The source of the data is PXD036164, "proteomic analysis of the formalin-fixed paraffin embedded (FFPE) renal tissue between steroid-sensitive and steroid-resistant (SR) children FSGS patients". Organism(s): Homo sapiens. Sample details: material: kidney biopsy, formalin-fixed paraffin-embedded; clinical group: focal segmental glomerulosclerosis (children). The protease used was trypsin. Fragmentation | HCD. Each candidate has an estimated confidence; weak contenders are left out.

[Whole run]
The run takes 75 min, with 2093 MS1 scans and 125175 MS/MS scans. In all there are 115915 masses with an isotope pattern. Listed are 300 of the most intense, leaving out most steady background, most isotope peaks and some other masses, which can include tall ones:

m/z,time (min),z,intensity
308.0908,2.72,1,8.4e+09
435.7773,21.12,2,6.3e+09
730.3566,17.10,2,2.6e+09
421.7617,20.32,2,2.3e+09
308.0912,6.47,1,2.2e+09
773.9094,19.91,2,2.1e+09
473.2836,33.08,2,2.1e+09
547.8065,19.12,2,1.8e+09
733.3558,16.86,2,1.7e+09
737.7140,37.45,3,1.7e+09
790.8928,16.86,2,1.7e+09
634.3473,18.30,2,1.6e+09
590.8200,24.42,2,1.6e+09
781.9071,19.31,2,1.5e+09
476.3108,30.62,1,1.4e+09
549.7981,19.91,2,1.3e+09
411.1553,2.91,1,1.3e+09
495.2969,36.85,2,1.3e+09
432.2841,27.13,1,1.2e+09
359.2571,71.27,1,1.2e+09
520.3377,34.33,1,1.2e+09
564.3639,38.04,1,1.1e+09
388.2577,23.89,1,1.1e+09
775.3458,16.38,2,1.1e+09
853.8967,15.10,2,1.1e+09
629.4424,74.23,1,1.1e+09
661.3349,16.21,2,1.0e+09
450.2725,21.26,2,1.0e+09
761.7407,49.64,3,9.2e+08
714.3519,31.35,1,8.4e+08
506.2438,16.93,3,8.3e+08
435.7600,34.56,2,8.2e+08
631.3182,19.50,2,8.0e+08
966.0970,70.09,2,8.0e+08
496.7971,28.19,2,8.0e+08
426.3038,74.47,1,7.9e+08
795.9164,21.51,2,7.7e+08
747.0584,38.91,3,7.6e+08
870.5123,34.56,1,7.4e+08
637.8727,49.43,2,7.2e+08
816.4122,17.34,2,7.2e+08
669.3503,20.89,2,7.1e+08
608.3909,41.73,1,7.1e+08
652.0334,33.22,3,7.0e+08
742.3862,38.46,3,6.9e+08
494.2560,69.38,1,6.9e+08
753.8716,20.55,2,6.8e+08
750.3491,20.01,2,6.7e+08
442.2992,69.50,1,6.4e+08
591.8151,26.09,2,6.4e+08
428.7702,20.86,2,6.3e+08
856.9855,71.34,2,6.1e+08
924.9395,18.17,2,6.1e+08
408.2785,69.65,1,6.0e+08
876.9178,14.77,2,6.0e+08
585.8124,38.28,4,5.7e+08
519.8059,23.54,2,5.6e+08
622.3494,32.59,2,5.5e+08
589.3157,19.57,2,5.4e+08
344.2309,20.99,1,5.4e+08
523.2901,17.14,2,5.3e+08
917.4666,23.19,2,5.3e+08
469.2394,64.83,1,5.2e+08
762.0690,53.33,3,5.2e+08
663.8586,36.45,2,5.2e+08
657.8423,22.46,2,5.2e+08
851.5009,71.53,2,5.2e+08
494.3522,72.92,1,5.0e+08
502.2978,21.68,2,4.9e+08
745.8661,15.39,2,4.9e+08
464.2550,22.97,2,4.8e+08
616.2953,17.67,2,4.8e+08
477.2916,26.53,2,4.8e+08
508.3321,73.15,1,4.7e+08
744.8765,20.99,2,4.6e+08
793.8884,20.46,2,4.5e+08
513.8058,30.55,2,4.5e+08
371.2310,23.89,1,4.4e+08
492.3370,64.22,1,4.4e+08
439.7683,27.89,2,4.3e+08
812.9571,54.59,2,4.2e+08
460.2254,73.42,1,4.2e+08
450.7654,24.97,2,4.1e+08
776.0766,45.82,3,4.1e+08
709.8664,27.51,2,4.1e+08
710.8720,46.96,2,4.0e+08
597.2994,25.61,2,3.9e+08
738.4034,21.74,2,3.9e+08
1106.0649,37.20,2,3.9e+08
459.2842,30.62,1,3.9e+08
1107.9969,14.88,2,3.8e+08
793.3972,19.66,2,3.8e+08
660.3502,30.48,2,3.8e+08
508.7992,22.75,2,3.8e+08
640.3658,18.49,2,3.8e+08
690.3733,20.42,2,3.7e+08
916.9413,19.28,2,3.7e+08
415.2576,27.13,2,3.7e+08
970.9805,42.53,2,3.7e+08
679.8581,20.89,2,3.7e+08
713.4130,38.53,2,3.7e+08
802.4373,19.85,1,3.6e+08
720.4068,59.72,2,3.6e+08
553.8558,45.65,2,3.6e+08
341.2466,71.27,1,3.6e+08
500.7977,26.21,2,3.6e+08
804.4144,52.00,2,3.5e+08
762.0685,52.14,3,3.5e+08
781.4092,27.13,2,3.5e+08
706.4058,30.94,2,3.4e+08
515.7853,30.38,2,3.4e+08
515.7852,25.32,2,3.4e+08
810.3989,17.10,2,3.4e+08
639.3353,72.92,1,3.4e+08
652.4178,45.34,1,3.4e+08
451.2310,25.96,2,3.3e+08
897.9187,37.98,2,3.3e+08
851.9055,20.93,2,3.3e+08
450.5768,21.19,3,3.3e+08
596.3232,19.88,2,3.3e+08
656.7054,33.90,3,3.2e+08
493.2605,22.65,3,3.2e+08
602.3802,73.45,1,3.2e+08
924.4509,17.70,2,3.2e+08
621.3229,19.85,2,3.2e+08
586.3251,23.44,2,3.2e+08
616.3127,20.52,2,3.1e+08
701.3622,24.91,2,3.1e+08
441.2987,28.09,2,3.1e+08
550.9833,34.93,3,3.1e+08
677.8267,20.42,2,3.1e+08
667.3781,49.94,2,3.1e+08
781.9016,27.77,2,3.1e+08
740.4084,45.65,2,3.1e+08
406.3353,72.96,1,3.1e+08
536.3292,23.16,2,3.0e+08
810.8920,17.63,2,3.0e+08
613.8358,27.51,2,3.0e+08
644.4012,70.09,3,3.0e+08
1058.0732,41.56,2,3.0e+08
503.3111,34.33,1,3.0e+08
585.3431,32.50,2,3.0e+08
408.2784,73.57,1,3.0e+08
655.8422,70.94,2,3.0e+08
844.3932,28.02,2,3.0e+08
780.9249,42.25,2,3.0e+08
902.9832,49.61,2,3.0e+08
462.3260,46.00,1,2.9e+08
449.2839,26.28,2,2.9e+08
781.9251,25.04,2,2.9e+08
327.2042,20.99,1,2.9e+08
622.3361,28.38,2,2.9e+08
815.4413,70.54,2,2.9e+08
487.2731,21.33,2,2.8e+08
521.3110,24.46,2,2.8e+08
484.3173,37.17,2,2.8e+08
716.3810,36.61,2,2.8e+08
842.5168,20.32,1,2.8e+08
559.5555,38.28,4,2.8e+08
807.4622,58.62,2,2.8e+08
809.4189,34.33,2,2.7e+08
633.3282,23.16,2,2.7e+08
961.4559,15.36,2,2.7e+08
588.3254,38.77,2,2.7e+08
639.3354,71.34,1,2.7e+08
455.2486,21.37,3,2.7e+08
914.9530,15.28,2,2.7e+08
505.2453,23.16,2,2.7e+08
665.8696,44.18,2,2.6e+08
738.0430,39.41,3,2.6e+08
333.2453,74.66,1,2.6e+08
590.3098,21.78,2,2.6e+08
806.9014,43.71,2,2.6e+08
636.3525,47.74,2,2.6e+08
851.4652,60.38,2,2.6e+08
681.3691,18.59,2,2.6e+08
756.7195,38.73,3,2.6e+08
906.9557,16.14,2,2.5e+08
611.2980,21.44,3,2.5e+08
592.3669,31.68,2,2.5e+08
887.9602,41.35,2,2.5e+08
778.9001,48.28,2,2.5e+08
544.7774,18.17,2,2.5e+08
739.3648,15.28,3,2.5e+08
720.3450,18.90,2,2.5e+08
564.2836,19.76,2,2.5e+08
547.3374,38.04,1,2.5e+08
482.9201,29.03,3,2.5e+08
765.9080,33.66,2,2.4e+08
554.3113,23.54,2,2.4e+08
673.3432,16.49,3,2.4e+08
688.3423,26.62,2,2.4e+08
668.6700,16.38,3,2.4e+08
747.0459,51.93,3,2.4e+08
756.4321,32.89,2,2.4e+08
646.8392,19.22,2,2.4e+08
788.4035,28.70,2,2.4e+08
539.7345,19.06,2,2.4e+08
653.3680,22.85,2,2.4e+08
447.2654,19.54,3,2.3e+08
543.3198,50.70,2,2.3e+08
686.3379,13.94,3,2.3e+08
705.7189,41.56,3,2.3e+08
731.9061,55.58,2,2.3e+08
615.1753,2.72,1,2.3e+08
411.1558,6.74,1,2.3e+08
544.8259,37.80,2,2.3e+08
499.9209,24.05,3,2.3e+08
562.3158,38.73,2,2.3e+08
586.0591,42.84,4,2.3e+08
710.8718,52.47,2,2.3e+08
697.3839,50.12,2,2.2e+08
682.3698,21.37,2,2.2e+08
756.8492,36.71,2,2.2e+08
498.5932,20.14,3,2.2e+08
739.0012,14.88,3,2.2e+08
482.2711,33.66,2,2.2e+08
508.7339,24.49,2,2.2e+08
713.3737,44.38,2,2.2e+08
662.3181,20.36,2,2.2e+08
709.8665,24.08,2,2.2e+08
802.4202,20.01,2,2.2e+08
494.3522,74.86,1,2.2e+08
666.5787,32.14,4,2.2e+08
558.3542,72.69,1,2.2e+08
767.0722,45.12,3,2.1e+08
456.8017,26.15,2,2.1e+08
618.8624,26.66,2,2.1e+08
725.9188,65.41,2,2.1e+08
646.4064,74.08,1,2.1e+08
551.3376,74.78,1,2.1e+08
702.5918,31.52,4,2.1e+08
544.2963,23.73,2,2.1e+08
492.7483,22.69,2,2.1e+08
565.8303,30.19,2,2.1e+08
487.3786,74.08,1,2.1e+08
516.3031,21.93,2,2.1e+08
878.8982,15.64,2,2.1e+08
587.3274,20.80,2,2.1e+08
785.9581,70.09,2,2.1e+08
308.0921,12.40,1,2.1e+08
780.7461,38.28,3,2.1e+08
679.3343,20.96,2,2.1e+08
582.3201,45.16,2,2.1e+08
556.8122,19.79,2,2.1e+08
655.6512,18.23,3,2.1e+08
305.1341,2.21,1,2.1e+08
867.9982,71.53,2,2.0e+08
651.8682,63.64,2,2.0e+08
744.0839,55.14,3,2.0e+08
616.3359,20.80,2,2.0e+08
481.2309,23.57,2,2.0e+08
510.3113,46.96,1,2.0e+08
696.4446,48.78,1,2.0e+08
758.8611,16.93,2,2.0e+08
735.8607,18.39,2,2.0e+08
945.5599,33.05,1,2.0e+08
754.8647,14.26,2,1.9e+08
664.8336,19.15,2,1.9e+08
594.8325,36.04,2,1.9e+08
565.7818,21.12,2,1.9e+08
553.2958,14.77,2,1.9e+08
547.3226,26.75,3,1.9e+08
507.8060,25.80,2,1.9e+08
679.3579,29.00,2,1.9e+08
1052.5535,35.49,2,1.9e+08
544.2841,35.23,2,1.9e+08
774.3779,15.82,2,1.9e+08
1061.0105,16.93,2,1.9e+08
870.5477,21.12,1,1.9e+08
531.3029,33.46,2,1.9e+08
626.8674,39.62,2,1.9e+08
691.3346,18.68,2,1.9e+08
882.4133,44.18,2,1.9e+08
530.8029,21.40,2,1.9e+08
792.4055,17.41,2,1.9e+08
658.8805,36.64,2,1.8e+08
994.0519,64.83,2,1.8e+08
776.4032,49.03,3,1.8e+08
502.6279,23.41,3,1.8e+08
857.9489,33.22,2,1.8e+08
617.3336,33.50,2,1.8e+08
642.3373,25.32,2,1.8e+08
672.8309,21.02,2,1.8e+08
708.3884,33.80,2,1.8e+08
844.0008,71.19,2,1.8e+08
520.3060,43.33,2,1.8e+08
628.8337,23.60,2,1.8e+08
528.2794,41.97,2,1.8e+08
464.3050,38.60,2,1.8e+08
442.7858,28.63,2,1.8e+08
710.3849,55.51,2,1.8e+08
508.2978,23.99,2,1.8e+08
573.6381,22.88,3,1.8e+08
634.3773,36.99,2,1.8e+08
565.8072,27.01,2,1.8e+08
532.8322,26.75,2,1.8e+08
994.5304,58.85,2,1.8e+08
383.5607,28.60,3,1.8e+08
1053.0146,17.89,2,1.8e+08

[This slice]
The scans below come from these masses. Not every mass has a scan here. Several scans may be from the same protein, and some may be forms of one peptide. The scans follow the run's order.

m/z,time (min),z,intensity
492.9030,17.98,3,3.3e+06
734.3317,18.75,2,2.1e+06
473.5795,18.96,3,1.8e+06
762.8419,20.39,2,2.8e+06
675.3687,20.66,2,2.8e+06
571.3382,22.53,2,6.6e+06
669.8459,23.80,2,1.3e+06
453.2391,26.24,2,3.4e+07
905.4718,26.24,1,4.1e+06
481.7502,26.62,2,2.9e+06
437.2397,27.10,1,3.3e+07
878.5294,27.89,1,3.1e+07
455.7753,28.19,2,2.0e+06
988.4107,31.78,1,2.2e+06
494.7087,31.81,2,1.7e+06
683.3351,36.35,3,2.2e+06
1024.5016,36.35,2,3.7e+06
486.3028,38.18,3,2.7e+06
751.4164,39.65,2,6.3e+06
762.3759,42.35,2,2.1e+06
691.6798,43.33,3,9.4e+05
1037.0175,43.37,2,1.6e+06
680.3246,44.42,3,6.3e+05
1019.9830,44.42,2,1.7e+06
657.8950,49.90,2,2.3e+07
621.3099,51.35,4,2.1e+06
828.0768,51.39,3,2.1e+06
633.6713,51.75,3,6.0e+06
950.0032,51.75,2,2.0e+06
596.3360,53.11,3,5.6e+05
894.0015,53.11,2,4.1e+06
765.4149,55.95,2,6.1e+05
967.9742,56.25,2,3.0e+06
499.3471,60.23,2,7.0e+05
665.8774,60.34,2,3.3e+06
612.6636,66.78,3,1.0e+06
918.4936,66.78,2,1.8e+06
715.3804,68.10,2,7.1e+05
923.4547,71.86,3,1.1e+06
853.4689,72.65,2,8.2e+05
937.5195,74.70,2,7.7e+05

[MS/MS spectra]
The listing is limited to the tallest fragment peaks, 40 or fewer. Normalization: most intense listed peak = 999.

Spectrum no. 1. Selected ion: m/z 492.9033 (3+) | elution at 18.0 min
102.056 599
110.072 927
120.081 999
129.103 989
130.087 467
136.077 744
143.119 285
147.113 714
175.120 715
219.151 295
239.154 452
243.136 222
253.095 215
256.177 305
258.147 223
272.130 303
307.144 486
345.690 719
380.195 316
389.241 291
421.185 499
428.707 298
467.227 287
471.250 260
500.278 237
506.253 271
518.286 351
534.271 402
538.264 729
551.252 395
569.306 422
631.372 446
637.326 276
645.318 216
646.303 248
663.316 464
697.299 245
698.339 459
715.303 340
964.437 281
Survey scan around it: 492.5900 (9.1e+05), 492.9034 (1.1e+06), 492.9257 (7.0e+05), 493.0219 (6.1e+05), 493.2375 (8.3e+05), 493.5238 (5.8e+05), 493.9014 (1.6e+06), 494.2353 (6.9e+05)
Peptide candidates:
1) VFEHDSVELNC[Carbamidomethyl]K (99%)
Ion assignments: {"imm(F)": 120.081, "y1-H2O": 129.103, "imm(H)": 110.072, "y1": 147.113, "imm(E)": 102.056, "y3": 421.185, "y2": 307.144, "y1-NH3": 130.087, "y5": 663.316, "y4": 534.271, "y9++": 551.252, "b6": 715.303, "a2": 219.151, "y8": 964.437, "b6-H2O": 697.299}

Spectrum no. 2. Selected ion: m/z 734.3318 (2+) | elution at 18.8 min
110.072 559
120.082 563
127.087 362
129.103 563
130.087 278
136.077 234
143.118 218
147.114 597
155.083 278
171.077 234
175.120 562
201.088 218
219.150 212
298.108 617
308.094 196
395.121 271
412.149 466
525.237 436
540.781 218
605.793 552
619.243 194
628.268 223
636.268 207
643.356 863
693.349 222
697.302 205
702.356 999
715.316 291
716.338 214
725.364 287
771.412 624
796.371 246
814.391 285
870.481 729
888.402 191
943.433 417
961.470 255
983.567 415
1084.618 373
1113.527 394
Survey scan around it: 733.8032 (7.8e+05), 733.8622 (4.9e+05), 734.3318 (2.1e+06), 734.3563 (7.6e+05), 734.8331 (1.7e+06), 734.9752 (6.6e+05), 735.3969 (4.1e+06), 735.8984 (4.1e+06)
Against scan 1, the neutral mass is about 9.04 Da lighter. Shared peaks include that scan's b6 and y1. Shifted by that mass: scan 1's y2 to 298.108, y3 to 412.149, y4 to 525.237.
Peptide candidates:
1) VFEHDSVELNC[Trioxidation]K (90%)
Ion assignments: {"y2": 298.108, "y1": 147.114, "imm(F)": 120.082, "y1-H2O": 129.103, "imm(H)": 110.072, "y3": 412.149, "y4": 525.237, "b8": 943.433, "b6": 715.316, "b7": 814.391, "y1-NH3": 130.087, "y3-NH3": 395.121, "b7-H2O": 796.371, "b5": 628.268, "a2": 219.150, "y5-H2O": 636.268, "b6-H2O": 697.302}

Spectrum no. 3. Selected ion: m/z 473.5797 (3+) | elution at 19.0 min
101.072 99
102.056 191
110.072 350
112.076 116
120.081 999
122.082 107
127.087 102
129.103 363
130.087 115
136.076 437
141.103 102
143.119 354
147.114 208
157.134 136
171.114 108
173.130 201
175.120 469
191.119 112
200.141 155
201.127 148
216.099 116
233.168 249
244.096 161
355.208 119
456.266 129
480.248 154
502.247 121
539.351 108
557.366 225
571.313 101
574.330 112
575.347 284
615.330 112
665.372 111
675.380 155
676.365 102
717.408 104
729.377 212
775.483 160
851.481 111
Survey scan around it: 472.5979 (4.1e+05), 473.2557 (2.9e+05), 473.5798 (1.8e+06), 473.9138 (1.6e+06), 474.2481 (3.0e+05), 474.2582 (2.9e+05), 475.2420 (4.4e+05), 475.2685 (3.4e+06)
Peptide candidates:
1) IFNESVNIM[Oxidation]HAK (90%)
Ion assignments: {"imm(F)": 120.081, "y1-H2O": 129.103, "imm(H)": 110.072, "a2": 233.168, "y6": 729.377, "y1": 147.114, "imm(E)": 102.056, "y2-H2O": 200.141, "y2-NH3": 201.127, "y4": 502.247, "y3": 355.208, "y1-NH3": 130.087, "y5": 615.330, "y8-CH4SO": 851.481}

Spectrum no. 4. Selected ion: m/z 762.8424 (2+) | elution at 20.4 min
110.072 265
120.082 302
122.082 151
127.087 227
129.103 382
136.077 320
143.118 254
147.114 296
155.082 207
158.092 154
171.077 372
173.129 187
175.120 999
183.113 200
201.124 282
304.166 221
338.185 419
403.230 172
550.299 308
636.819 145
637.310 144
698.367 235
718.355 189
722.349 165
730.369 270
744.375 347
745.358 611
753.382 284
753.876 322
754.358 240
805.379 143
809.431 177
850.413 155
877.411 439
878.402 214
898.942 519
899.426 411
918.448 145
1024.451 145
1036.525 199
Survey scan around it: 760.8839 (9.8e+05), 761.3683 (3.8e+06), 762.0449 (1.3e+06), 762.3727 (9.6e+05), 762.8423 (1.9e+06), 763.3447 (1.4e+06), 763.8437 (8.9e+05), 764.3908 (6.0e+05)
Peptide candidates:
1) LSADNM[Oxidation]DPDFVER (99%)
Ion assignments: {"y1": 175.120, "y6-NH3": 745.358, "y7": 877.411, "y6-H2O": 744.375, "y4": 550.299, "imm(F)": 120.082, "b2": 201.124, "y2": 304.166, "b2-H2O": 183.113, "a2": 173.129, "y3": 403.230, "y1-NH3": 158.092, "y8": 1024.451}

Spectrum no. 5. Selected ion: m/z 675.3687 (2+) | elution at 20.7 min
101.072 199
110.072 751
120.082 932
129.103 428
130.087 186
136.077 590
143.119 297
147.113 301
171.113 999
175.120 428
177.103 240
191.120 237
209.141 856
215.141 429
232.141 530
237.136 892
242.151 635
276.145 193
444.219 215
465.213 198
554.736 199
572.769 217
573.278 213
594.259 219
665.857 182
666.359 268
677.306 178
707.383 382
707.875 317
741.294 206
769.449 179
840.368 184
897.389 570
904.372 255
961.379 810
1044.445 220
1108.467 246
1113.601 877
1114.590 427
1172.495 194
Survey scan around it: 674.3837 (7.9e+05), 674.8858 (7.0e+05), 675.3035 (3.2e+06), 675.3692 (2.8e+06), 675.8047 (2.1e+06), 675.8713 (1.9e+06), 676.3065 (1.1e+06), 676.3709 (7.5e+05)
Peptide candidates:
1) HVTQDIVLPDGR (90%)
Ion assignments: {"b2": 237.136, "y10": 1113.601, "a2": 209.141, "imm(H)": 110.072, "y2": 232.141, "y1": 175.120, "precursor-H2O++": 666.359, "y4": 444.219, "imm(Q)": 101.072, "y7": 769.449}
Probable co-eluting peptide: IGAFGYM[Oxidation]EC[Carbamidomethyl]SAK, charge 2, m/z 675.30; its peaks: y1 147.113, b2 171.113, b3 242.151, y4 465.213, y5 594.259, y6 741.294, y8 961.379

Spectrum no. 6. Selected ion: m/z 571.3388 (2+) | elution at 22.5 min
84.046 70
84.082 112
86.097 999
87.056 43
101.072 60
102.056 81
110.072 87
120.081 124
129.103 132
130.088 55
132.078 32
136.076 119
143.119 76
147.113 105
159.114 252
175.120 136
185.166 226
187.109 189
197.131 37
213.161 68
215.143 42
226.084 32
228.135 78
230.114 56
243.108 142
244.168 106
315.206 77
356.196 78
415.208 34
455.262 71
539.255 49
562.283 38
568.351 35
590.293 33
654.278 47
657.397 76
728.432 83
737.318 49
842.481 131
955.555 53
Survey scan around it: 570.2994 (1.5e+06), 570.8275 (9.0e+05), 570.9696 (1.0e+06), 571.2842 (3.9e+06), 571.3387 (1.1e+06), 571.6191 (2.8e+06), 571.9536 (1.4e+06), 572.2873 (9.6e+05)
Peptide candidates:
1) SVINASAAIAPK (99%)
Ion assignments: {"imm(L/I)": 86.097, "a2": 159.114, "VI-CO internal": 185.166, "b2": 187.109, "y1-H2O": 129.103, "y9": 842.481, "imm(K-NH3)": 84.082, "y2": 244.168, "y1": 147.113, "y8": 728.432, "IN internal": 228.135, "y3": 315.206, "y7": 657.397, "VI internal": 213.161, "ASA internal": 230.114, "y1-NH3": 130.088, "y10": 955.555, "imm(N)": 87.056}

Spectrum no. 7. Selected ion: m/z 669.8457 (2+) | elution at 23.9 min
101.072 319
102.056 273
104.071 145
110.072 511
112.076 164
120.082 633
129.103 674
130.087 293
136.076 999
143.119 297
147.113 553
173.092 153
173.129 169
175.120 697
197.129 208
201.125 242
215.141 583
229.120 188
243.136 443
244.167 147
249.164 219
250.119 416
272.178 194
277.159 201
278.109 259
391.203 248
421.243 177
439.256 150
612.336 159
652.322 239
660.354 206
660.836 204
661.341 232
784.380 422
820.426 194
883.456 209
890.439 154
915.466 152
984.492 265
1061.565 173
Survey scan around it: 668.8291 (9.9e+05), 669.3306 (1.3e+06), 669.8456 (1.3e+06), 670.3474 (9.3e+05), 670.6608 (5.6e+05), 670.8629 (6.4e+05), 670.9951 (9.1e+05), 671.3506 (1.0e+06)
Peptide candidates:
1) NYIQSLTQM[Oxidation]PK (99%)
Ion assignments: {"imm(Y)": 136.076, "y1-H2O": 129.103, "y1": 147.113, "a2": 250.119, "imm(Q)": 101.072, "y1-NH3": 130.087, "b2": 278.109, "b3": 391.203, "precursor-NH3++": 661.341, "precursor-H2O++": 660.836, "b7": 820.426, "y9": 1061.565, "y2": 244.167}

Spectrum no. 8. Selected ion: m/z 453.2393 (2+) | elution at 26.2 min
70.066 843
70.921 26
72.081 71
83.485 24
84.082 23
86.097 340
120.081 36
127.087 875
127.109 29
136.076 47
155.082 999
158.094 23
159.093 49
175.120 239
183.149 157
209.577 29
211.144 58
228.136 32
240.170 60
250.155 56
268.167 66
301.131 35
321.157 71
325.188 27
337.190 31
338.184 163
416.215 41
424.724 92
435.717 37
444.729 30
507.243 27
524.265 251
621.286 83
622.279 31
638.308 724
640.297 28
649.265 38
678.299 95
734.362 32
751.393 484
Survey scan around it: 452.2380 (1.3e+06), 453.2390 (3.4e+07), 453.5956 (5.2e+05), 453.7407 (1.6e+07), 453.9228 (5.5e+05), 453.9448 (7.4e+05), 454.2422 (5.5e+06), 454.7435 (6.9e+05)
Peptide candidates:
1) GPLNWYR (99%)
Ion assignments: {"b2": 155.082, "a2": 127.087, "imm(P)": 70.066, "y4": 638.308, "y5": 751.393, "imm(L/I)": 86.097, "y3": 524.265, "y1": 175.120, "y2": 338.184, "PL-CO internal": 183.149, "y6++": 424.724, "y4-NH3": 621.286, "y2-NH3": 321.157, "b3": 268.167, "a3": 240.170, "PL internal": 211.144, "b3-H2O": 250.155, "imm(W)": 159.093, "imm(Y)": 136.076, "y6-NH3++": 416.215, "NW internal": 301.131, "LN internal": 228.136, "y5-NH3": 734.362, "precursor-NH3++": 444.729, "y3-NH3": 507.243, "PLN internal": 325.188, "y1-NH3": 158.094}

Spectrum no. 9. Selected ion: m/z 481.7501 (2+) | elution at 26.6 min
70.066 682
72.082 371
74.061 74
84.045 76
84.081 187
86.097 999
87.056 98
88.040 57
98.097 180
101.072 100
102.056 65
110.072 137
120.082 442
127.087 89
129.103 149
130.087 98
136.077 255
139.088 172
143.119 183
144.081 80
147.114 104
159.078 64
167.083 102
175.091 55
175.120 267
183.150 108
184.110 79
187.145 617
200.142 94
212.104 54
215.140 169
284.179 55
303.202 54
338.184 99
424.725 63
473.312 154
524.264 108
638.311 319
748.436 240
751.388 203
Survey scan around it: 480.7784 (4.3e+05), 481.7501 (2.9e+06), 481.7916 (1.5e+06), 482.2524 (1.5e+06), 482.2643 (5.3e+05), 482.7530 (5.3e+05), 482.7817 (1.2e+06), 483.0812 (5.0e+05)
Compared with scan 8, the neutral mass is about 57.02 Da heavier. Recurring here: that scan's y1, y2, y3, y4, y5 and y6++. Moved by the same mass: that scan's b2 to 212.104.
Peptide candidates:
1) [Carbamidomethyl]-GPLNWYR (85%)
Ion assignments: {"imm(L/I)": 86.097, "imm(P)": 70.066, "y4": 638.311, "y1": 175.120, "imm(Y)": 136.077, "y5": 751.388, "y3": 524.264, "y2": 338.184, "a1": 87.056, "a2": 184.110, "y6++": 424.725, "b2": 212.104}

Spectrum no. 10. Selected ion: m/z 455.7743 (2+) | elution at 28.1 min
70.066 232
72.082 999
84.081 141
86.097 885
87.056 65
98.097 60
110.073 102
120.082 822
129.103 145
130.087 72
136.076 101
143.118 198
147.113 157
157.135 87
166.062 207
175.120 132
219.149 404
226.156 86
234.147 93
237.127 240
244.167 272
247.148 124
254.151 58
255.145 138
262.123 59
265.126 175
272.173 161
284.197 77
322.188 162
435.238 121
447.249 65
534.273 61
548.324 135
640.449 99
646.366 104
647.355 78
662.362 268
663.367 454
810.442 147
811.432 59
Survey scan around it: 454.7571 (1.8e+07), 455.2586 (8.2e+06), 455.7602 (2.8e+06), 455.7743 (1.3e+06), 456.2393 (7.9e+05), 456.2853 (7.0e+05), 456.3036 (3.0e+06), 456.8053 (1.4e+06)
Peptide candidates:
1) [Formyl]-HVLSVLSK (30%)
Ion assignments: {"imm(V)": 72.082, "imm(L/I)": 86.097, "b1": 166.062, "b2": 265.126, "y1": 147.113, "y1-H2O": 129.103, "imm(K-NH3)": 84.081, "imm(H)": 110.073, "y2": 234.147, "y1-NH3": 130.087}

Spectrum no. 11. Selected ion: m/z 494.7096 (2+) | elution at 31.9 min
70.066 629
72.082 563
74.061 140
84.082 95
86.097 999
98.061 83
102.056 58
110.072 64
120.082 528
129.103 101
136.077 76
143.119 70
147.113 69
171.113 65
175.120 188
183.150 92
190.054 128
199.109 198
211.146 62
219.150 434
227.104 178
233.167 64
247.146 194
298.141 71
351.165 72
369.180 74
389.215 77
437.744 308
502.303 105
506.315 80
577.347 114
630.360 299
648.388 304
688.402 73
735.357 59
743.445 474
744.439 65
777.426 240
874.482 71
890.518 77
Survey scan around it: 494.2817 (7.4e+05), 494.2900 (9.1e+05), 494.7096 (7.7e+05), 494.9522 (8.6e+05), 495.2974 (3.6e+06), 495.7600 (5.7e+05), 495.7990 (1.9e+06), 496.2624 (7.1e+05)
Peptide candidates:
1) [Acetyl]-M[Oxidation]FSWM[Oxidation]GR (90%)
Ion assignments: {"imm(F)": 120.082, "y1": 175.120, "b1": 190.054, "y6-CH4SO": 735.357}

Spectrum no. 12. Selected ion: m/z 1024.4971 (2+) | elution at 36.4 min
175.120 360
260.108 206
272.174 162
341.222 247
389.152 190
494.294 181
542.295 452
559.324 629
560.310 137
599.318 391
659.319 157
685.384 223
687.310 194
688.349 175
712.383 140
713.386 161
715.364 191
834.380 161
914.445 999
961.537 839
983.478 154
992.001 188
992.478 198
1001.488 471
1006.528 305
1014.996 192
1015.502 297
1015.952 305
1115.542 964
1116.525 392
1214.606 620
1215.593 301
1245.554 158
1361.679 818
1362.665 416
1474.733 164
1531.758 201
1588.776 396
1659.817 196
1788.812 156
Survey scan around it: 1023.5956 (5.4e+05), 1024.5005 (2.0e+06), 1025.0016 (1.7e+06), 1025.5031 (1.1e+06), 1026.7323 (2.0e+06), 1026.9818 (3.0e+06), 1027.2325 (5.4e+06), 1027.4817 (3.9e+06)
Peptide candidates:
1) VC[Carbamidomethyl]EAGGLFVNSPEEPSLSR (99%)
Ion assignments: {"y8": 914.445, "y10": 1115.542, "y12": 1361.679, "y5": 559.324, "y11": 1214.606, "y9": 1001.488, "y5-NH3": 542.295, "y15": 1588.776, "b11-H2O": 1116.525, "y1": 175.120, "precursor-H2O++": 1015.502, "b2": 260.108, "y14": 1531.758, "y16": 1659.817, "b7": 687.310, "b3": 389.152, "y6": 688.349, "y13": 1474.733, "b8": 834.380, "a7": 659.319, "y9-H2O": 983.478}

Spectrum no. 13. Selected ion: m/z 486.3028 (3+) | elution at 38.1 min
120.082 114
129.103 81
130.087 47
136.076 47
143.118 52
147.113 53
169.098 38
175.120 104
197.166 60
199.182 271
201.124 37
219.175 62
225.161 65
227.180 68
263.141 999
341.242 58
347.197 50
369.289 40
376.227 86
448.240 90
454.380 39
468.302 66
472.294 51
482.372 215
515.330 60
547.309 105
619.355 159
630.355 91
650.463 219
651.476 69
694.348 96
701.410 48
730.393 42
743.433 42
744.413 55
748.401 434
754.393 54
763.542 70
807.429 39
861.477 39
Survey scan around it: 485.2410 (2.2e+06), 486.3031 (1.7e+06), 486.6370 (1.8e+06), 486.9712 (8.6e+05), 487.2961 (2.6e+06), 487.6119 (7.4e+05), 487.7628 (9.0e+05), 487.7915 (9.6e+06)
Peptide candidates:
1) K[Methyl]ILIPALM[Oxidation]VTAEK (85%)
Ion assignments: {"b6": 650.463, "b4": 482.372, "y5": 547.309, "y6": 694.348, "y4": 448.240, "y1-H2O": 129.103, "b7": 763.542, "y1": 147.113, "y3": 347.197, "y1-NH3": 130.087, "y7-CH4SO": 743.433, "b3": 369.289, "a4": 454.380, "y7": 807.429}

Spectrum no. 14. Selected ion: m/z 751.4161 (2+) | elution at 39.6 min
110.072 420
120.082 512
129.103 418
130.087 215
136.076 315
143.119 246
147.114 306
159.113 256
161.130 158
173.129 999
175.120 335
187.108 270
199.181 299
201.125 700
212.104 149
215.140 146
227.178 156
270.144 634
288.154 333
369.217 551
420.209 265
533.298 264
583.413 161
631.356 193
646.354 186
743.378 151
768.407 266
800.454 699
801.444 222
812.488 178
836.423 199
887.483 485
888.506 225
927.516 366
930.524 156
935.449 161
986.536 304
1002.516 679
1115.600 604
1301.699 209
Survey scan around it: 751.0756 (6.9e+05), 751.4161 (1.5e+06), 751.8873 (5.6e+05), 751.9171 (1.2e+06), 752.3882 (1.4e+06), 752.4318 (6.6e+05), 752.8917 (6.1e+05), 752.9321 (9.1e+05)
Peptide candidates:
1) SISVIDSPGILSGEK (99%)
Ion assignments: {"a2": 173.129, "b2": 201.125, "y8": 800.454, "y10": 1002.516, "b3-H2O": 270.144, "y11": 1115.600, "b4-H2O": 369.217, "y9": 887.483, "y1-H2O": 129.103, "b3": 288.154, "y1": 147.114, "IL-CO internal": 199.181, "SV internal": 187.108, "y4": 420.209, "y5": 533.298, "SV-CO internal": 159.113, "y1-NH3": 130.087, "y13": 1301.699, "IL internal": 227.178}

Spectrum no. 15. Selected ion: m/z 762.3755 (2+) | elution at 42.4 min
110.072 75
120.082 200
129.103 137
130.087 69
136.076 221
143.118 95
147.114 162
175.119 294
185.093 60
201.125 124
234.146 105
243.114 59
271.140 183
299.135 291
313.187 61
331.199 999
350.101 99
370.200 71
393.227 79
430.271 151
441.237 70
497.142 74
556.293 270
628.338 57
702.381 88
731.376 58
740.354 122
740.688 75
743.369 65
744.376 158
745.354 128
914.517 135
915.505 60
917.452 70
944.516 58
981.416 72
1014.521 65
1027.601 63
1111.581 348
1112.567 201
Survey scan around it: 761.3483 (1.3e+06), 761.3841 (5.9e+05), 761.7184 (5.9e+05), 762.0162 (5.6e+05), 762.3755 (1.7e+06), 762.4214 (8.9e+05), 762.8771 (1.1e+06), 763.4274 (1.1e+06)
Peptide candidates:
1) DSM[Oxidation]M[Oxidation]IEELLVPSK (99%)
Ion assignments: {"y3": 331.199, "y1": 147.114, "y4": 430.271, "y1-H2O": 129.103, "y8": 914.517, "y2": 234.146, "b3": 350.101, "b4": 497.142, "y1-NH3": 130.087, "y9": 1027.601, "y3-H2O": 313.187}

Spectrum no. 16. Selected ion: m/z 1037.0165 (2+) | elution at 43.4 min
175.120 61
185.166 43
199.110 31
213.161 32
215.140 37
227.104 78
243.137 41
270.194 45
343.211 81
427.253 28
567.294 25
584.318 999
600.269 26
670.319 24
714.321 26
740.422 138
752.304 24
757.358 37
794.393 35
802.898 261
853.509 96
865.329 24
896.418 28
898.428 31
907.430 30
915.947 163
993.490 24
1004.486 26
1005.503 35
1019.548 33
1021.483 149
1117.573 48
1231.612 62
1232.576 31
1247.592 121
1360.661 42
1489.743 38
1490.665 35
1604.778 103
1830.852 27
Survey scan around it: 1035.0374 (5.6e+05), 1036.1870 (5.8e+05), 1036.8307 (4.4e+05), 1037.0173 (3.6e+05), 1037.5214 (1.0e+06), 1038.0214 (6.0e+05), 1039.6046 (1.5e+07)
Peptide candidates:
1) IEPEPFENC[Trioxidation]LLRPGSPAR (85%)
Ion assignments: {"y6": 584.318, "y14++": 802.898, "y16++": 915.947, "y7": 740.422, "y14": 1604.778, "y8": 853.509, "y3": 343.211, "EP internal": 227.104, "y11": 1231.612, "y1": 175.120, "y10": 1117.573, "LR internal": 270.194, "y12": 1360.661, "b2": 243.137, "y13-H2O": 1489.743, "a2": 215.140, "y14-NH3++": 794.393, "EP-CO internal": 199.110, "y16-NH3++": 907.430, "y16": 1830.852, "PEPFE internal": 600.269, "y6-NH3": 567.294}

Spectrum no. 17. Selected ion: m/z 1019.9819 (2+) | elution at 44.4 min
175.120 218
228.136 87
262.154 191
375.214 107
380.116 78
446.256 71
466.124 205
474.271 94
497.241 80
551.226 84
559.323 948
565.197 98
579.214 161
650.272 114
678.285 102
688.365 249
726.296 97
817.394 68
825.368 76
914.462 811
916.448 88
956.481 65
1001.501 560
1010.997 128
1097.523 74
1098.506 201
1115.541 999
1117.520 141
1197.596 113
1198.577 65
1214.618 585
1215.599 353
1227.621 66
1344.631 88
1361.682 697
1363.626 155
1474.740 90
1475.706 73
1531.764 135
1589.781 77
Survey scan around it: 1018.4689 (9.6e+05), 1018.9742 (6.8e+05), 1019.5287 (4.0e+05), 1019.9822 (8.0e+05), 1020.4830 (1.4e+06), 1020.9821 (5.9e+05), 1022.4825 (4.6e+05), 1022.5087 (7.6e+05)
Compared with scan 12, this peptide measures about 9.03 Da lighter. Shared peaks include scan 12's y6, y8, y9, y10, y11, y12, y13 and y14. Shifted by that mass: scan 12's b3 to 380.116, b7 to 678.285.
Peptide candidates:
1) VC[Trioxidation]EAGGLFVNSPEEPSLSR (85%)
Ion assignments: {"y10": 1115.541, "y5": 559.323, "y8": 914.462, "y12": 1361.682, "y11": 1214.618, "y9": 1001.501, "y6": 688.365, "y1": 175.120, "y10-NH3": 1098.506, "y2": 262.154, "y14": 1531.764, "y11-NH3": 1197.596, "b7": 678.285, "b6": 565.197, "LFVN internal": 474.271, "y13": 1474.740, "y12-NH3": 1344.631, "GGL internal": 228.136, "b3": 380.116, "y10-H2O": 1097.523, "y7": 817.394}

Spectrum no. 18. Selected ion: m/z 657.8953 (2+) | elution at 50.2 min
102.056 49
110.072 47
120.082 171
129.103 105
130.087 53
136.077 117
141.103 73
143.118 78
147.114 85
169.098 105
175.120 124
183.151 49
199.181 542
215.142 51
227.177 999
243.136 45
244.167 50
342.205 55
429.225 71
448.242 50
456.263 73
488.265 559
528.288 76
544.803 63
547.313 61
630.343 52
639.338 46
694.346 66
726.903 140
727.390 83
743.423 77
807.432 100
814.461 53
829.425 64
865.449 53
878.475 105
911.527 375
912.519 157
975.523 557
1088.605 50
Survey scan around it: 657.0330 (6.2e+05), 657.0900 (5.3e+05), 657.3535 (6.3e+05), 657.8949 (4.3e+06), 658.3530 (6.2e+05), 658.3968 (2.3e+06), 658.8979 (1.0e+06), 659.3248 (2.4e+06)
Against scan 13, this peptide measures about 142.11 Da lighter. The peaks in common include scan 13's y1, y4, y5, y6 and y7. Shifted by that mass: scan 13's b3 to 227.177 (b2 here).
Peptide candidates:
1) ILIPALM[Oxidation]VTAEK (99%)
Ion assignments: {"b2": 227.177, "y9++": 488.265, "y9": 975.523, "a2": 199.181, "y9-CH4SO": 911.527, "y8": 878.475, "PA internal": 169.098, "y1-H2O": 129.103, "y7": 807.432, "y1": 147.114, "PALM[Oxidation]V internal": 528.288, "PA-CO internal": 141.103, "y9-CH4SO++": 456.263, "y6": 694.346, "y10++": 544.803, "y5": 547.313, "y1-NH3": 130.087, "y4": 448.242, "y10": 1088.605, "imm(E)": 102.056}

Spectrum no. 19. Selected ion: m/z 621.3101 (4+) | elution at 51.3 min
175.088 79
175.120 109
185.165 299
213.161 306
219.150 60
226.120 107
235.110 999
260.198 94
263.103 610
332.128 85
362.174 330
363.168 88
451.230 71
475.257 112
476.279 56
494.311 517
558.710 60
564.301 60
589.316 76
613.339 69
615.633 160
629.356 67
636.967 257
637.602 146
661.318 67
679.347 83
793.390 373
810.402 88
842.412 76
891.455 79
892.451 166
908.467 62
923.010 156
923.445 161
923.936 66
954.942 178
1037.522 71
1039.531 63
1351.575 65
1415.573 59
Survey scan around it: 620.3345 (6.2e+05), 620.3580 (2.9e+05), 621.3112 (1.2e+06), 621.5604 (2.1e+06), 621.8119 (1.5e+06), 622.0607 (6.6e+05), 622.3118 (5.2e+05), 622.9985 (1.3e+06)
Peptide candidates:
1) DFVLVPQM[Oxidation]SQHM[Oxidation]EDWIPHLK (90%)
Ion assignments: {"a2": 235.110, "b2": 263.103, "y4": 494.311, "b3": 362.174, "VL internal": 213.161, "VL-CO internal": 185.165, "y15+++": 636.967, "y15++": 954.942, "b4": 475.257, "PQ internal": 226.120, "y2": 260.198, "y10++": 661.318}

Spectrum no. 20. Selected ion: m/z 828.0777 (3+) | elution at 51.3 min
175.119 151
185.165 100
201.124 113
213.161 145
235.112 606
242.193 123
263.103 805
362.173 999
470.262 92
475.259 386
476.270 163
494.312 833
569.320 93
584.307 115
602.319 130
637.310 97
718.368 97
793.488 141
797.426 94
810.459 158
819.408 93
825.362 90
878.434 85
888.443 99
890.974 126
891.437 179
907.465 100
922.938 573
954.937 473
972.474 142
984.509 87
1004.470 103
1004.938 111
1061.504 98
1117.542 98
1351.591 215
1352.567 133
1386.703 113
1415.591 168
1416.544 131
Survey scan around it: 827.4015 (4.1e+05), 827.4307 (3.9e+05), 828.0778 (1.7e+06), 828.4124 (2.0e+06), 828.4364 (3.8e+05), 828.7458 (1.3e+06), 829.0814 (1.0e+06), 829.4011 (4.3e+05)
The same neutral mass as scan 19, in a different charge state and at about the same time. The peaks in common include that scan's b2, b3, b4, y4 and y15++.
Peptide candidates:
1) DFVLVPQM[Oxidation]SQHM[Oxidation]EDWIPHLK (90%)
Ion assignments: {"b3": 362.173, "y4": 494.312, "b2": 263.103, "a2": 235.112, "y15++": 954.937, "b4": 475.259, "VL internal": 213.161, "y16-CH4SO++": 972.474, "y6": 793.488, "y16++": 1004.470, "VL-CO internal": 185.165}

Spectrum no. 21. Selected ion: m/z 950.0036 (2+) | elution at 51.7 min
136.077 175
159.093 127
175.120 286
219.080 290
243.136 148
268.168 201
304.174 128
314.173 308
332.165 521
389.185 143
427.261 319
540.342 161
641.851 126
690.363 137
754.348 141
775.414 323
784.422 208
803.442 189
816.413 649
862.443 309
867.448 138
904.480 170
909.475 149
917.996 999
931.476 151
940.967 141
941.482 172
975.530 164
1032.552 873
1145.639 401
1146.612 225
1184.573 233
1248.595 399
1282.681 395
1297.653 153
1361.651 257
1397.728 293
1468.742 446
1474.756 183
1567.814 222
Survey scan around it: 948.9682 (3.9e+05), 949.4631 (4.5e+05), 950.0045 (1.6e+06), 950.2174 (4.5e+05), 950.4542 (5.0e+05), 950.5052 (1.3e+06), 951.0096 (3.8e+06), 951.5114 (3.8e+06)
Peptide candidates:
1) M[Oxidation]AIVADHLGLSWTELAR (99%)
Ion assignments: {"precursor-CH4SO++": 917.996, "y9": 1032.552, "b3": 332.165, "y13": 1468.742, "y10": 1145.639, "y11": 1282.681, "y6": 775.414, "y7": 862.443, "ELA internal": 314.173, "y12": 1397.728, "b2": 219.080, "y1": 175.120, "y14": 1567.814, "y14++": 784.422, "b3-CH4SO": 268.168, "b8-CH4SO": 803.442, "precursor-NH3++": 941.482, "y8": 975.530, "EL internal": 243.136, "b7": 754.348, "b8": 867.448, "y12-H2O++": 690.363, "a3": 304.174, "imm(W)": 159.093, "y11++": 641.851}

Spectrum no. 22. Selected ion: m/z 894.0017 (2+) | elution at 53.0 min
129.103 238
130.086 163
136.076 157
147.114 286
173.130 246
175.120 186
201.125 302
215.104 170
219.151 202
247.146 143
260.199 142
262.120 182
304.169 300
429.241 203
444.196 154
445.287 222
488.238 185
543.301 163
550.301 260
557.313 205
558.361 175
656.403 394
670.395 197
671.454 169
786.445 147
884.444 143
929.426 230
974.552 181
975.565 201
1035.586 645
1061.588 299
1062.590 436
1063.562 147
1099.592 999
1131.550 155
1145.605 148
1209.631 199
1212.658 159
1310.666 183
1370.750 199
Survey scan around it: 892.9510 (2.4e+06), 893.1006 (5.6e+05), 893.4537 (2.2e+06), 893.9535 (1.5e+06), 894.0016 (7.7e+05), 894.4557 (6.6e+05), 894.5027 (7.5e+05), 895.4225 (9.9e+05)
Peptide candidates:
1) FVGLGTLPM[Oxidation]QAPELAVK (90%)
Ion assignments: {"y10": 1099.592, "y10-CH4SO": 1035.586, "y6": 656.403, "b3": 304.169, "y1": 147.114, "y10++": 550.301, "y1-H2O": 129.103, "b6-H2O": 557.313, "a2": 219.151, "y13": 1370.750, "b7-H2O": 670.395, "y1-NH3": 130.086, "y11": 1212.658, "PM[Oxidation]QA internal": 444.196, "b2": 247.146}

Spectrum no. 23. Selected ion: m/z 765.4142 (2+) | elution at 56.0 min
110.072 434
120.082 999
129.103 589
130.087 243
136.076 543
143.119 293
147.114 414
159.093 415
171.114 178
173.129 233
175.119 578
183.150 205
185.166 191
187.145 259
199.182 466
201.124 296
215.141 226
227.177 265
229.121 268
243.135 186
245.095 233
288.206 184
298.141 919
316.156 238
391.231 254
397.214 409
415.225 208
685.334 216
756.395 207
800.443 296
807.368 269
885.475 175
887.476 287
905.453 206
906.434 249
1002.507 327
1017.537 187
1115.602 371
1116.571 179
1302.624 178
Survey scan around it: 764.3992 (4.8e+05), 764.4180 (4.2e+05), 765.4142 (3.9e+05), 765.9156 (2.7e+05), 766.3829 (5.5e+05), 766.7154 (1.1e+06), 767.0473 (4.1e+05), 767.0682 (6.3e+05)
Compared with scan 14, the neutral mass is about 28.00 Da heavier. The peaks in common include that scan's y1, y8, y9, y10 and y11. Shifted by that mass: that scan's b2 to 229.121, b3 to 316.156.
Peptide candidates:
1) [Formyl]-SISVIDSPGILSGEK (85%)
Ion assignments: {"b3-H2O": 298.141, "y1-H2O": 129.103, "y1": 147.114, "b4-H2O": 397.214, "y11": 1115.602, "y10": 1002.507, "y8": 800.443, "a2": 201.124, "y9": 887.476, "b2": 229.121, "y1-NH3": 130.087, "b3": 316.156, "b4": 415.225, "precursor-H2O++": 756.395}

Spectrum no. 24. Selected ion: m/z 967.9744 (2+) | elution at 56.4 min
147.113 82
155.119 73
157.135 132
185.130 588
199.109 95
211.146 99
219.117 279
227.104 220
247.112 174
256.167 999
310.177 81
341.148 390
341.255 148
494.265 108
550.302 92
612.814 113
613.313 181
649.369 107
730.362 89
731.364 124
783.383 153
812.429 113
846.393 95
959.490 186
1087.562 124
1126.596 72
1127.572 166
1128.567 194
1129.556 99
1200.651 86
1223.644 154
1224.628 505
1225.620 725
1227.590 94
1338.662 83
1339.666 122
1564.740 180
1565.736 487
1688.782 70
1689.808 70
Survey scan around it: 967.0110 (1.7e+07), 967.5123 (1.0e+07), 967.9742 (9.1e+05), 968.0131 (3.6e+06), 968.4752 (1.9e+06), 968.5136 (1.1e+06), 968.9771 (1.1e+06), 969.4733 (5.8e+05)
Peptide candidates:
1) M[Oxidation]VTEEEIQFYVQQFK (99%)
Ion assignments: {"a2": 219.117, "y7": 959.490, "b2": 247.112, "y8": 1087.562, "y6": 812.429, "y5": 649.369, "y4": 550.302, "y9": 1200.651, "y1": 147.113}

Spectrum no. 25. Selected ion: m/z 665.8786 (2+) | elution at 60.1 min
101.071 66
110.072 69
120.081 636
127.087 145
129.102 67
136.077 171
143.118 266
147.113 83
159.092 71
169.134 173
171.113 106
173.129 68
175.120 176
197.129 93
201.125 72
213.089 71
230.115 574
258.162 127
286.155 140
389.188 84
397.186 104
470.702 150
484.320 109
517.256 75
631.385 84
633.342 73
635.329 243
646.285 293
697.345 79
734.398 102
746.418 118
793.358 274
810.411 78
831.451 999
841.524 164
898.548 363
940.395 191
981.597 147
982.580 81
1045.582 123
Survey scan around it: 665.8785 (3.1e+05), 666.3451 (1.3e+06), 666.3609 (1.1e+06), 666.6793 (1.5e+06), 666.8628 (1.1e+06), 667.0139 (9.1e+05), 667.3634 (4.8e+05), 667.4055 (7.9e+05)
Peptide candidates:
1) VWM[Oxidation]GPIFPVIR (99%)
Ion assignments: {"imm(F)": 120.081, "y8": 898.548, "y1": 175.120, "y7": 841.524, "b2": 286.155, "a2": 258.162, "y9": 1045.582, "y4": 484.320, "y5": 631.385, "imm(W)": 159.092}

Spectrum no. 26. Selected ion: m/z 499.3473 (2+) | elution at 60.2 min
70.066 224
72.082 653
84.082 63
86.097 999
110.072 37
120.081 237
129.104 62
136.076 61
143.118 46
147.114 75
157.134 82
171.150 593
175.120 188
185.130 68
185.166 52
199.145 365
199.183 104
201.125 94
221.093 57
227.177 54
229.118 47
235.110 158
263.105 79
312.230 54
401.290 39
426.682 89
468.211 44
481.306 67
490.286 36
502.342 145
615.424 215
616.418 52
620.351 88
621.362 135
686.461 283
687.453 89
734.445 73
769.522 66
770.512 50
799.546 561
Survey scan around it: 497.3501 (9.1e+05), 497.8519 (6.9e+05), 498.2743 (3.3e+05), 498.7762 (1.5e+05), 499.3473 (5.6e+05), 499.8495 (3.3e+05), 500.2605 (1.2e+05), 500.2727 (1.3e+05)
Peptide candidates:
1) VVLALTLLR (99%)
Ion assignments: {"imm(L/I)": 86.097, "imm(V)": 72.082, "a2": 171.150, "y7": 799.546, "b2": 199.145, "y6": 686.461, "y5": 615.424, "y1": 175.120, "y4": 502.342, "LL-CO internal": 199.183, "LA-CO internal": 157.134, "LA internal": 185.130, "b3": 312.230, "LL internal": 227.177, "y3": 401.290}

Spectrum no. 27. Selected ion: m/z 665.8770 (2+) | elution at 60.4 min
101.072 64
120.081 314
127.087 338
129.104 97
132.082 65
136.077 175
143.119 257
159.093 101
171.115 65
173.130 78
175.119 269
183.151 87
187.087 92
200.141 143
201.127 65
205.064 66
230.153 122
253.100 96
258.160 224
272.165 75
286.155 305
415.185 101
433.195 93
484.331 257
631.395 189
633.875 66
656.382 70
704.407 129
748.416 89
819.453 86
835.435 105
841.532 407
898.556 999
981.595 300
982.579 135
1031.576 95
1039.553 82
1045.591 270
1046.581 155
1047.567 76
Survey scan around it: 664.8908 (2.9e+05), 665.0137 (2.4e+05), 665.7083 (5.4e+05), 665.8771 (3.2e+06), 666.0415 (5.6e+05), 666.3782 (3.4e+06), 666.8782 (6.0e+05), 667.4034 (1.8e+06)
The same precursor as scan 25 and at about the same time. The peaks in common include that scan's b2, y1, y4, y5, y7, y8 and y9.
Peptide candidates:
1) VWM[Oxidation]GPIFPVIR (99%)
Ion assignments: {"y8": 898.556, "y7": 841.532, "imm(F)": 120.081, "b2": 286.155, "y9-CH4SO": 981.595, "y9": 1045.591, "y1": 175.119, "y4": 484.331, "a2": 258.160, "y5": 631.395, "b3-H2O": 415.185, "imm(W)": 159.093, "b3": 433.195, "precursor-CH4SO++": 633.875, "M[Oxidation]G internal": 205.064}

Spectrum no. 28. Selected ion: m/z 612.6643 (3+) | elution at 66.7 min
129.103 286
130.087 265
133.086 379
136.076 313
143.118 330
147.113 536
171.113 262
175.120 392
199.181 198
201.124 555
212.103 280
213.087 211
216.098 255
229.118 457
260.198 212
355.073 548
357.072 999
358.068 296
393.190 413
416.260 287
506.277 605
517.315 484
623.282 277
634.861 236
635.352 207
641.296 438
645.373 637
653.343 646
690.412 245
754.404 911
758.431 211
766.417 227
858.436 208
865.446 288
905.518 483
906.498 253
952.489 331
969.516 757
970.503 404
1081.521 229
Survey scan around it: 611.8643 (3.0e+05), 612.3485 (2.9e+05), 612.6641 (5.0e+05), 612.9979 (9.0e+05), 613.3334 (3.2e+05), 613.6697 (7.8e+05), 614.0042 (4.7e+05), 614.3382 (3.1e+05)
Peptide candidates:
1) VENPNSLISQSFM[Oxidation]LLK (90%)
Ion assignments: {"y6": 754.404, "y8": 969.516, "a2": 201.124, "y1": 147.113, "b2": 229.118, "b6": 641.296, "y8-NH3": 952.489, "y7-NH3": 865.446, "y1-H2O": 129.103, "b6-H2O": 623.282, "y1-NH3": 130.087, "y2": 260.198}

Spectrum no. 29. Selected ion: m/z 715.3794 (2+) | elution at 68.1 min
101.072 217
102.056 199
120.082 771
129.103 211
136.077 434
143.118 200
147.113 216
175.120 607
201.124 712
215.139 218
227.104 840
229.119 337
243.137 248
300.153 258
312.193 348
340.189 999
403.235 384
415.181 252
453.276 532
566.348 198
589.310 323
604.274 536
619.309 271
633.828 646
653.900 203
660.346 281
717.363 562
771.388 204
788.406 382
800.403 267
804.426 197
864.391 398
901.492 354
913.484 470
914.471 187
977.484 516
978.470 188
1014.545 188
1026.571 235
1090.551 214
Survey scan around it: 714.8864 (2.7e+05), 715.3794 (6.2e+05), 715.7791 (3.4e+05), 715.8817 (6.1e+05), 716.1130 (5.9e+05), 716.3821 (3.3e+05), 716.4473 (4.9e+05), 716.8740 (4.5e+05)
Peptide candidates:
1) [Formyl]-TPLLLM[Oxidation]LGQEDR (85%)
Ion assignments: {"b3": 340.189, "b2": 227.104, "y1": 175.120, "y6": 717.363, "y5": 604.274, "b4": 453.276, "y8": 977.484, "y8-CH4SO": 913.484, "y7": 864.391, "a3": 312.193, "imm(Q)": 101.072, "y9": 1090.551, "a1": 102.056, "b5": 566.348}

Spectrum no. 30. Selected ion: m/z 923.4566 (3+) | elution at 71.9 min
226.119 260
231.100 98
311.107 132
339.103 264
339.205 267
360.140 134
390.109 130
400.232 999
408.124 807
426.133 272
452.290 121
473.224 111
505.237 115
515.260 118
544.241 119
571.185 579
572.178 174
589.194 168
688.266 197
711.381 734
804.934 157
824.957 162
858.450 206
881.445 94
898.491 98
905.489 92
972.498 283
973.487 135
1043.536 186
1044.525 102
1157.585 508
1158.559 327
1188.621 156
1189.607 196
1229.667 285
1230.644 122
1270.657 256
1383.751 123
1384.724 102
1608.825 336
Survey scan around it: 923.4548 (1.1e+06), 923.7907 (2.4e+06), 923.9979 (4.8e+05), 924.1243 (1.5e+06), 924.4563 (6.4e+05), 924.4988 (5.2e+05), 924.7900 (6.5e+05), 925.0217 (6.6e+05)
Peptide candidates:
1) [Formyl]-M[Oxidation]YSYVTEELPQLINANFPVDPQR (90%)
Ion assignments: {"y3": 400.232, "b3-H2O": 408.124, "y6": 711.381, "b4-H2O": 571.185, "y10": 1157.585, "y8": 972.498, "b3": 426.133, "LPQ internal": 339.205, "b2": 339.103, "PQ internal": 226.119, "y11": 1270.657, "y7": 858.450, "b5": 688.266, "y9": 1043.536, "b4": 589.194, "y14++": 804.934, "TEE internal": 360.140, "a2": 311.107, "y12": 1383.751, "LPQL internal": 452.290, "y4": 515.260, "TEEL internal": 473.224, "TE internal": 231.100}

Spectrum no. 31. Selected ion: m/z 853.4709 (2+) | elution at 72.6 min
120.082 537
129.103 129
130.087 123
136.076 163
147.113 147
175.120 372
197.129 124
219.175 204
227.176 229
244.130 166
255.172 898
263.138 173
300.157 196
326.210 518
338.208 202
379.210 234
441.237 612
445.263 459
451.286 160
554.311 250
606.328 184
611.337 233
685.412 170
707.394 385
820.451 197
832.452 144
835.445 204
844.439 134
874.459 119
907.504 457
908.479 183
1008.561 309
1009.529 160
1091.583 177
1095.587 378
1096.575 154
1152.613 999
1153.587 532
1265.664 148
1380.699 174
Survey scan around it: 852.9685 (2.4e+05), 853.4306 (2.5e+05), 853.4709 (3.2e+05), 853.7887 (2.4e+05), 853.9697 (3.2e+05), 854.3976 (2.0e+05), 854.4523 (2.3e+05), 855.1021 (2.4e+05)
Peptide candidates:
1) [Formyl]-LIADLGSTSITNLGFR (90%)
Ion assignments: {"y11": 1152.613, "b2": 255.172, "b4": 441.237, "imm(F)": 120.082, "b3": 326.210, "y8": 907.504, "y6": 707.394, "y10": 1095.587, "y1": 175.120, "y9": 1008.561, "b5": 554.311, "y3": 379.210, "b6": 611.337, "a2": 227.176, "y7": 820.451, "IAD internal": 300.157, "y5": 606.328, "y13": 1380.699, "y12": 1265.664, "precursor-H2O++": 844.439}

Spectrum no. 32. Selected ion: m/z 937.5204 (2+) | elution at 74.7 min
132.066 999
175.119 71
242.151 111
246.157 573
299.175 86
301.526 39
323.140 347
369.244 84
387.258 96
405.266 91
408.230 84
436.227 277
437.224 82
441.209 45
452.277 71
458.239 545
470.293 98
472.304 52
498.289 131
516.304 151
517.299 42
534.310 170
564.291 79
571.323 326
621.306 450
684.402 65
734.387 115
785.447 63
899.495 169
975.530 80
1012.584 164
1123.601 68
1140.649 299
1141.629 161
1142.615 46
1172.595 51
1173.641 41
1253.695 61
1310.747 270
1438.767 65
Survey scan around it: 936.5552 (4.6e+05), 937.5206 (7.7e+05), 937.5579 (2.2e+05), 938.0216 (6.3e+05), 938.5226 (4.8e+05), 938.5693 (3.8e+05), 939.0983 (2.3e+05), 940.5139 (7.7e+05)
Peptide candidates:
1) [Formyl]-FFLQGIQLNTILPDAR (90%)
Ion assignments: {"y2": 246.157, "y4": 458.239, "b5": 621.306, "b2": 323.140, "y5": 571.323, "y10": 1140.649, "b3": 436.227, "y12": 1310.747, "y8": 899.495, "y9": 1012.584, "y9-NH3++": 498.289, "b6": 734.387, "LQ internal": 242.151, "LQG internal": 299.175, "a3": 408.230, "b8": 975.530, "b4": 564.291, "y1": 175.119, "y10-NH3": 1123.601, "y6": 684.402, "y7": 785.447, "b10-H2O": 1172.595, "y4-NH3": 441.209}

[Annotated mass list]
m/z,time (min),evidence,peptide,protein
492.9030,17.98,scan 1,VFEHDSVELNC[Carbamidomethyl]K,ESD
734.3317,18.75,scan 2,VFEHDSVELNC[Trioxidation]K,ESD
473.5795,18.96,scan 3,IFNESVNIM[Oxidation]HAK,CYP4F2 (or a close relative)
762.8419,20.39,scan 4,LSADNM[Oxidation]DPDFVER,SNX4
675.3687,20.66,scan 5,HVTQDIVLPDGR,CYP4F2
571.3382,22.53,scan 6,SVINASAAIAPK,CYP4F2
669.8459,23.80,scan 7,NYIQSLTQM[Oxidation]PK,MAPK14
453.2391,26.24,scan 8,GPLNWYR,EPHX2
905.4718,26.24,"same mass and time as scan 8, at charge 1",GPLNWYR,EPHX2
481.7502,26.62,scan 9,[Carbamidomethyl]-GPLNWYR,EPHX2
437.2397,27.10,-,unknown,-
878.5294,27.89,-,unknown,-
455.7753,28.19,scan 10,[Formyl]-HVLSVLSK (only a guess),"GSS, if the peptide is right"
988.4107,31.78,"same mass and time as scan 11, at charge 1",[Acetyl]-M[Oxidation]FSWM[Oxidation]GR,EHD4
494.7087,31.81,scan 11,[Acetyl]-M[Oxidation]FSWM[Oxidation]GR,EHD4
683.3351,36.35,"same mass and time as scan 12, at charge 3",VC[Carbamidomethyl]EAGGLFVNSPEEPSLSR,EPHX2
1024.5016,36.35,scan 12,VC[Carbamidomethyl]EAGGLFVNSPEEPSLSR,EPHX2
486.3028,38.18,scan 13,K[Methyl]ILIPALM[Oxidation]VTAEK,EPHX2
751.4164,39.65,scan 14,SISVIDSPGILSGEK,EHD4
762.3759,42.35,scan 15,DSM[Oxidation]M[Oxidation]IEELLVPSK,ANK3
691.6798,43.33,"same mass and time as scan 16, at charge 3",IEPEPFENC[Trioxidation]LLRPGSPAR,GSS
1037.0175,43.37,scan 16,IEPEPFENC[Trioxidation]LLRPGSPAR,GSS
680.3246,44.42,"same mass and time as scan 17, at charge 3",VC[Trioxidation]EAGGLFVNSPEEPSLSR,EPHX2
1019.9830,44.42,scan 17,VC[Trioxidation]EAGGLFVNSPEEPSLSR,EPHX2
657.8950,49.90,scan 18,ILIPALM[Oxidation]VTAEK,EPHX2
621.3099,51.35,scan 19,DFVLVPQM[Oxidation]SQHM[Oxidation]EDWIPHLK,EPHX2
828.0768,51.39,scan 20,DFVLVPQM[Oxidation]SQHM[Oxidation]EDWIPHLK,EPHX2
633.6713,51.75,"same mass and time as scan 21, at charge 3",M[Oxidation]AIVADHLGLSWTELAR,ANK3
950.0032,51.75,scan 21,M[Oxidation]AIVADHLGLSWTELAR,ANK3
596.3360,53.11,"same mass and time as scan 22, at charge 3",FVGLGTLPM[Oxidation]QAPELAVK,ACMSD
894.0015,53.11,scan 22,FVGLGTLPM[Oxidation]QAPELAVK,ACMSD
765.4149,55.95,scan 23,[Formyl]-SISVIDSPGILSGEK,EHD4
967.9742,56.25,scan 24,M[Oxidation]VTEEEIQFYVQQFK,EPHX2
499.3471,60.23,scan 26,VVLALTLLR,CYP4F2 (or a close relative)
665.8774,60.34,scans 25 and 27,VWM[Oxidation]GPIFPVIR,a variant or close relative of CYP4F2
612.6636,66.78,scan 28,VENPNSLISQSFM[Oxidation]LLK,ANK3
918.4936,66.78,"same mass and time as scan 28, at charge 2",VENPNSLISQSFM[Oxidation]LLK,ANK3
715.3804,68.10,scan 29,[Formyl]-TPLLLM[Oxidation]LGQEDR,APEH
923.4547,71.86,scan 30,[Formyl]-M[Oxidation]YSYVTEELPQLINANFPVDPQR,ESD
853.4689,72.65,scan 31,[Formyl]-LIADLGSTSITNLGFR,FAM3C
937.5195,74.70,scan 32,[Formyl]-FFLQGIQLNTILPDAR,LAMP1

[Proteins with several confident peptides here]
- Scans 1, 2 and 30: 2 peptides of S-formylglutathione hydrolase (ESD, P10768). These scans cover residues 18-29 and 120-142 of its 282 residues.
- Scans 3, 5, 6, 25, 26 and 27: 5 peptides of Cytochrome P450 4F2 (CYP4F2, P78329) or of its close relatives.
- Scans 8, 9, 12, 13, 17, 18, 19, 20 and 24: 6 peptides of Bifunctional epoxide hydrolase 2 (EPHX2, P34913). These scans cover residues 422-455, 461-467 and 483-515 of its 555 residues.
- Scans 11, 14 and 23: 2 peptides of EH domain-containing protein 4 (EHD4, Q9H223). These scans cover residues 1-7 and 151-165 of its 541 residues.
- Scans 15, 21 and 28: 3 peptides of Ankyrin-3 (ANK3, Q12955). These scans cover residues 933-945, 4094-4110 and 4124-4139 of its 4377 residues.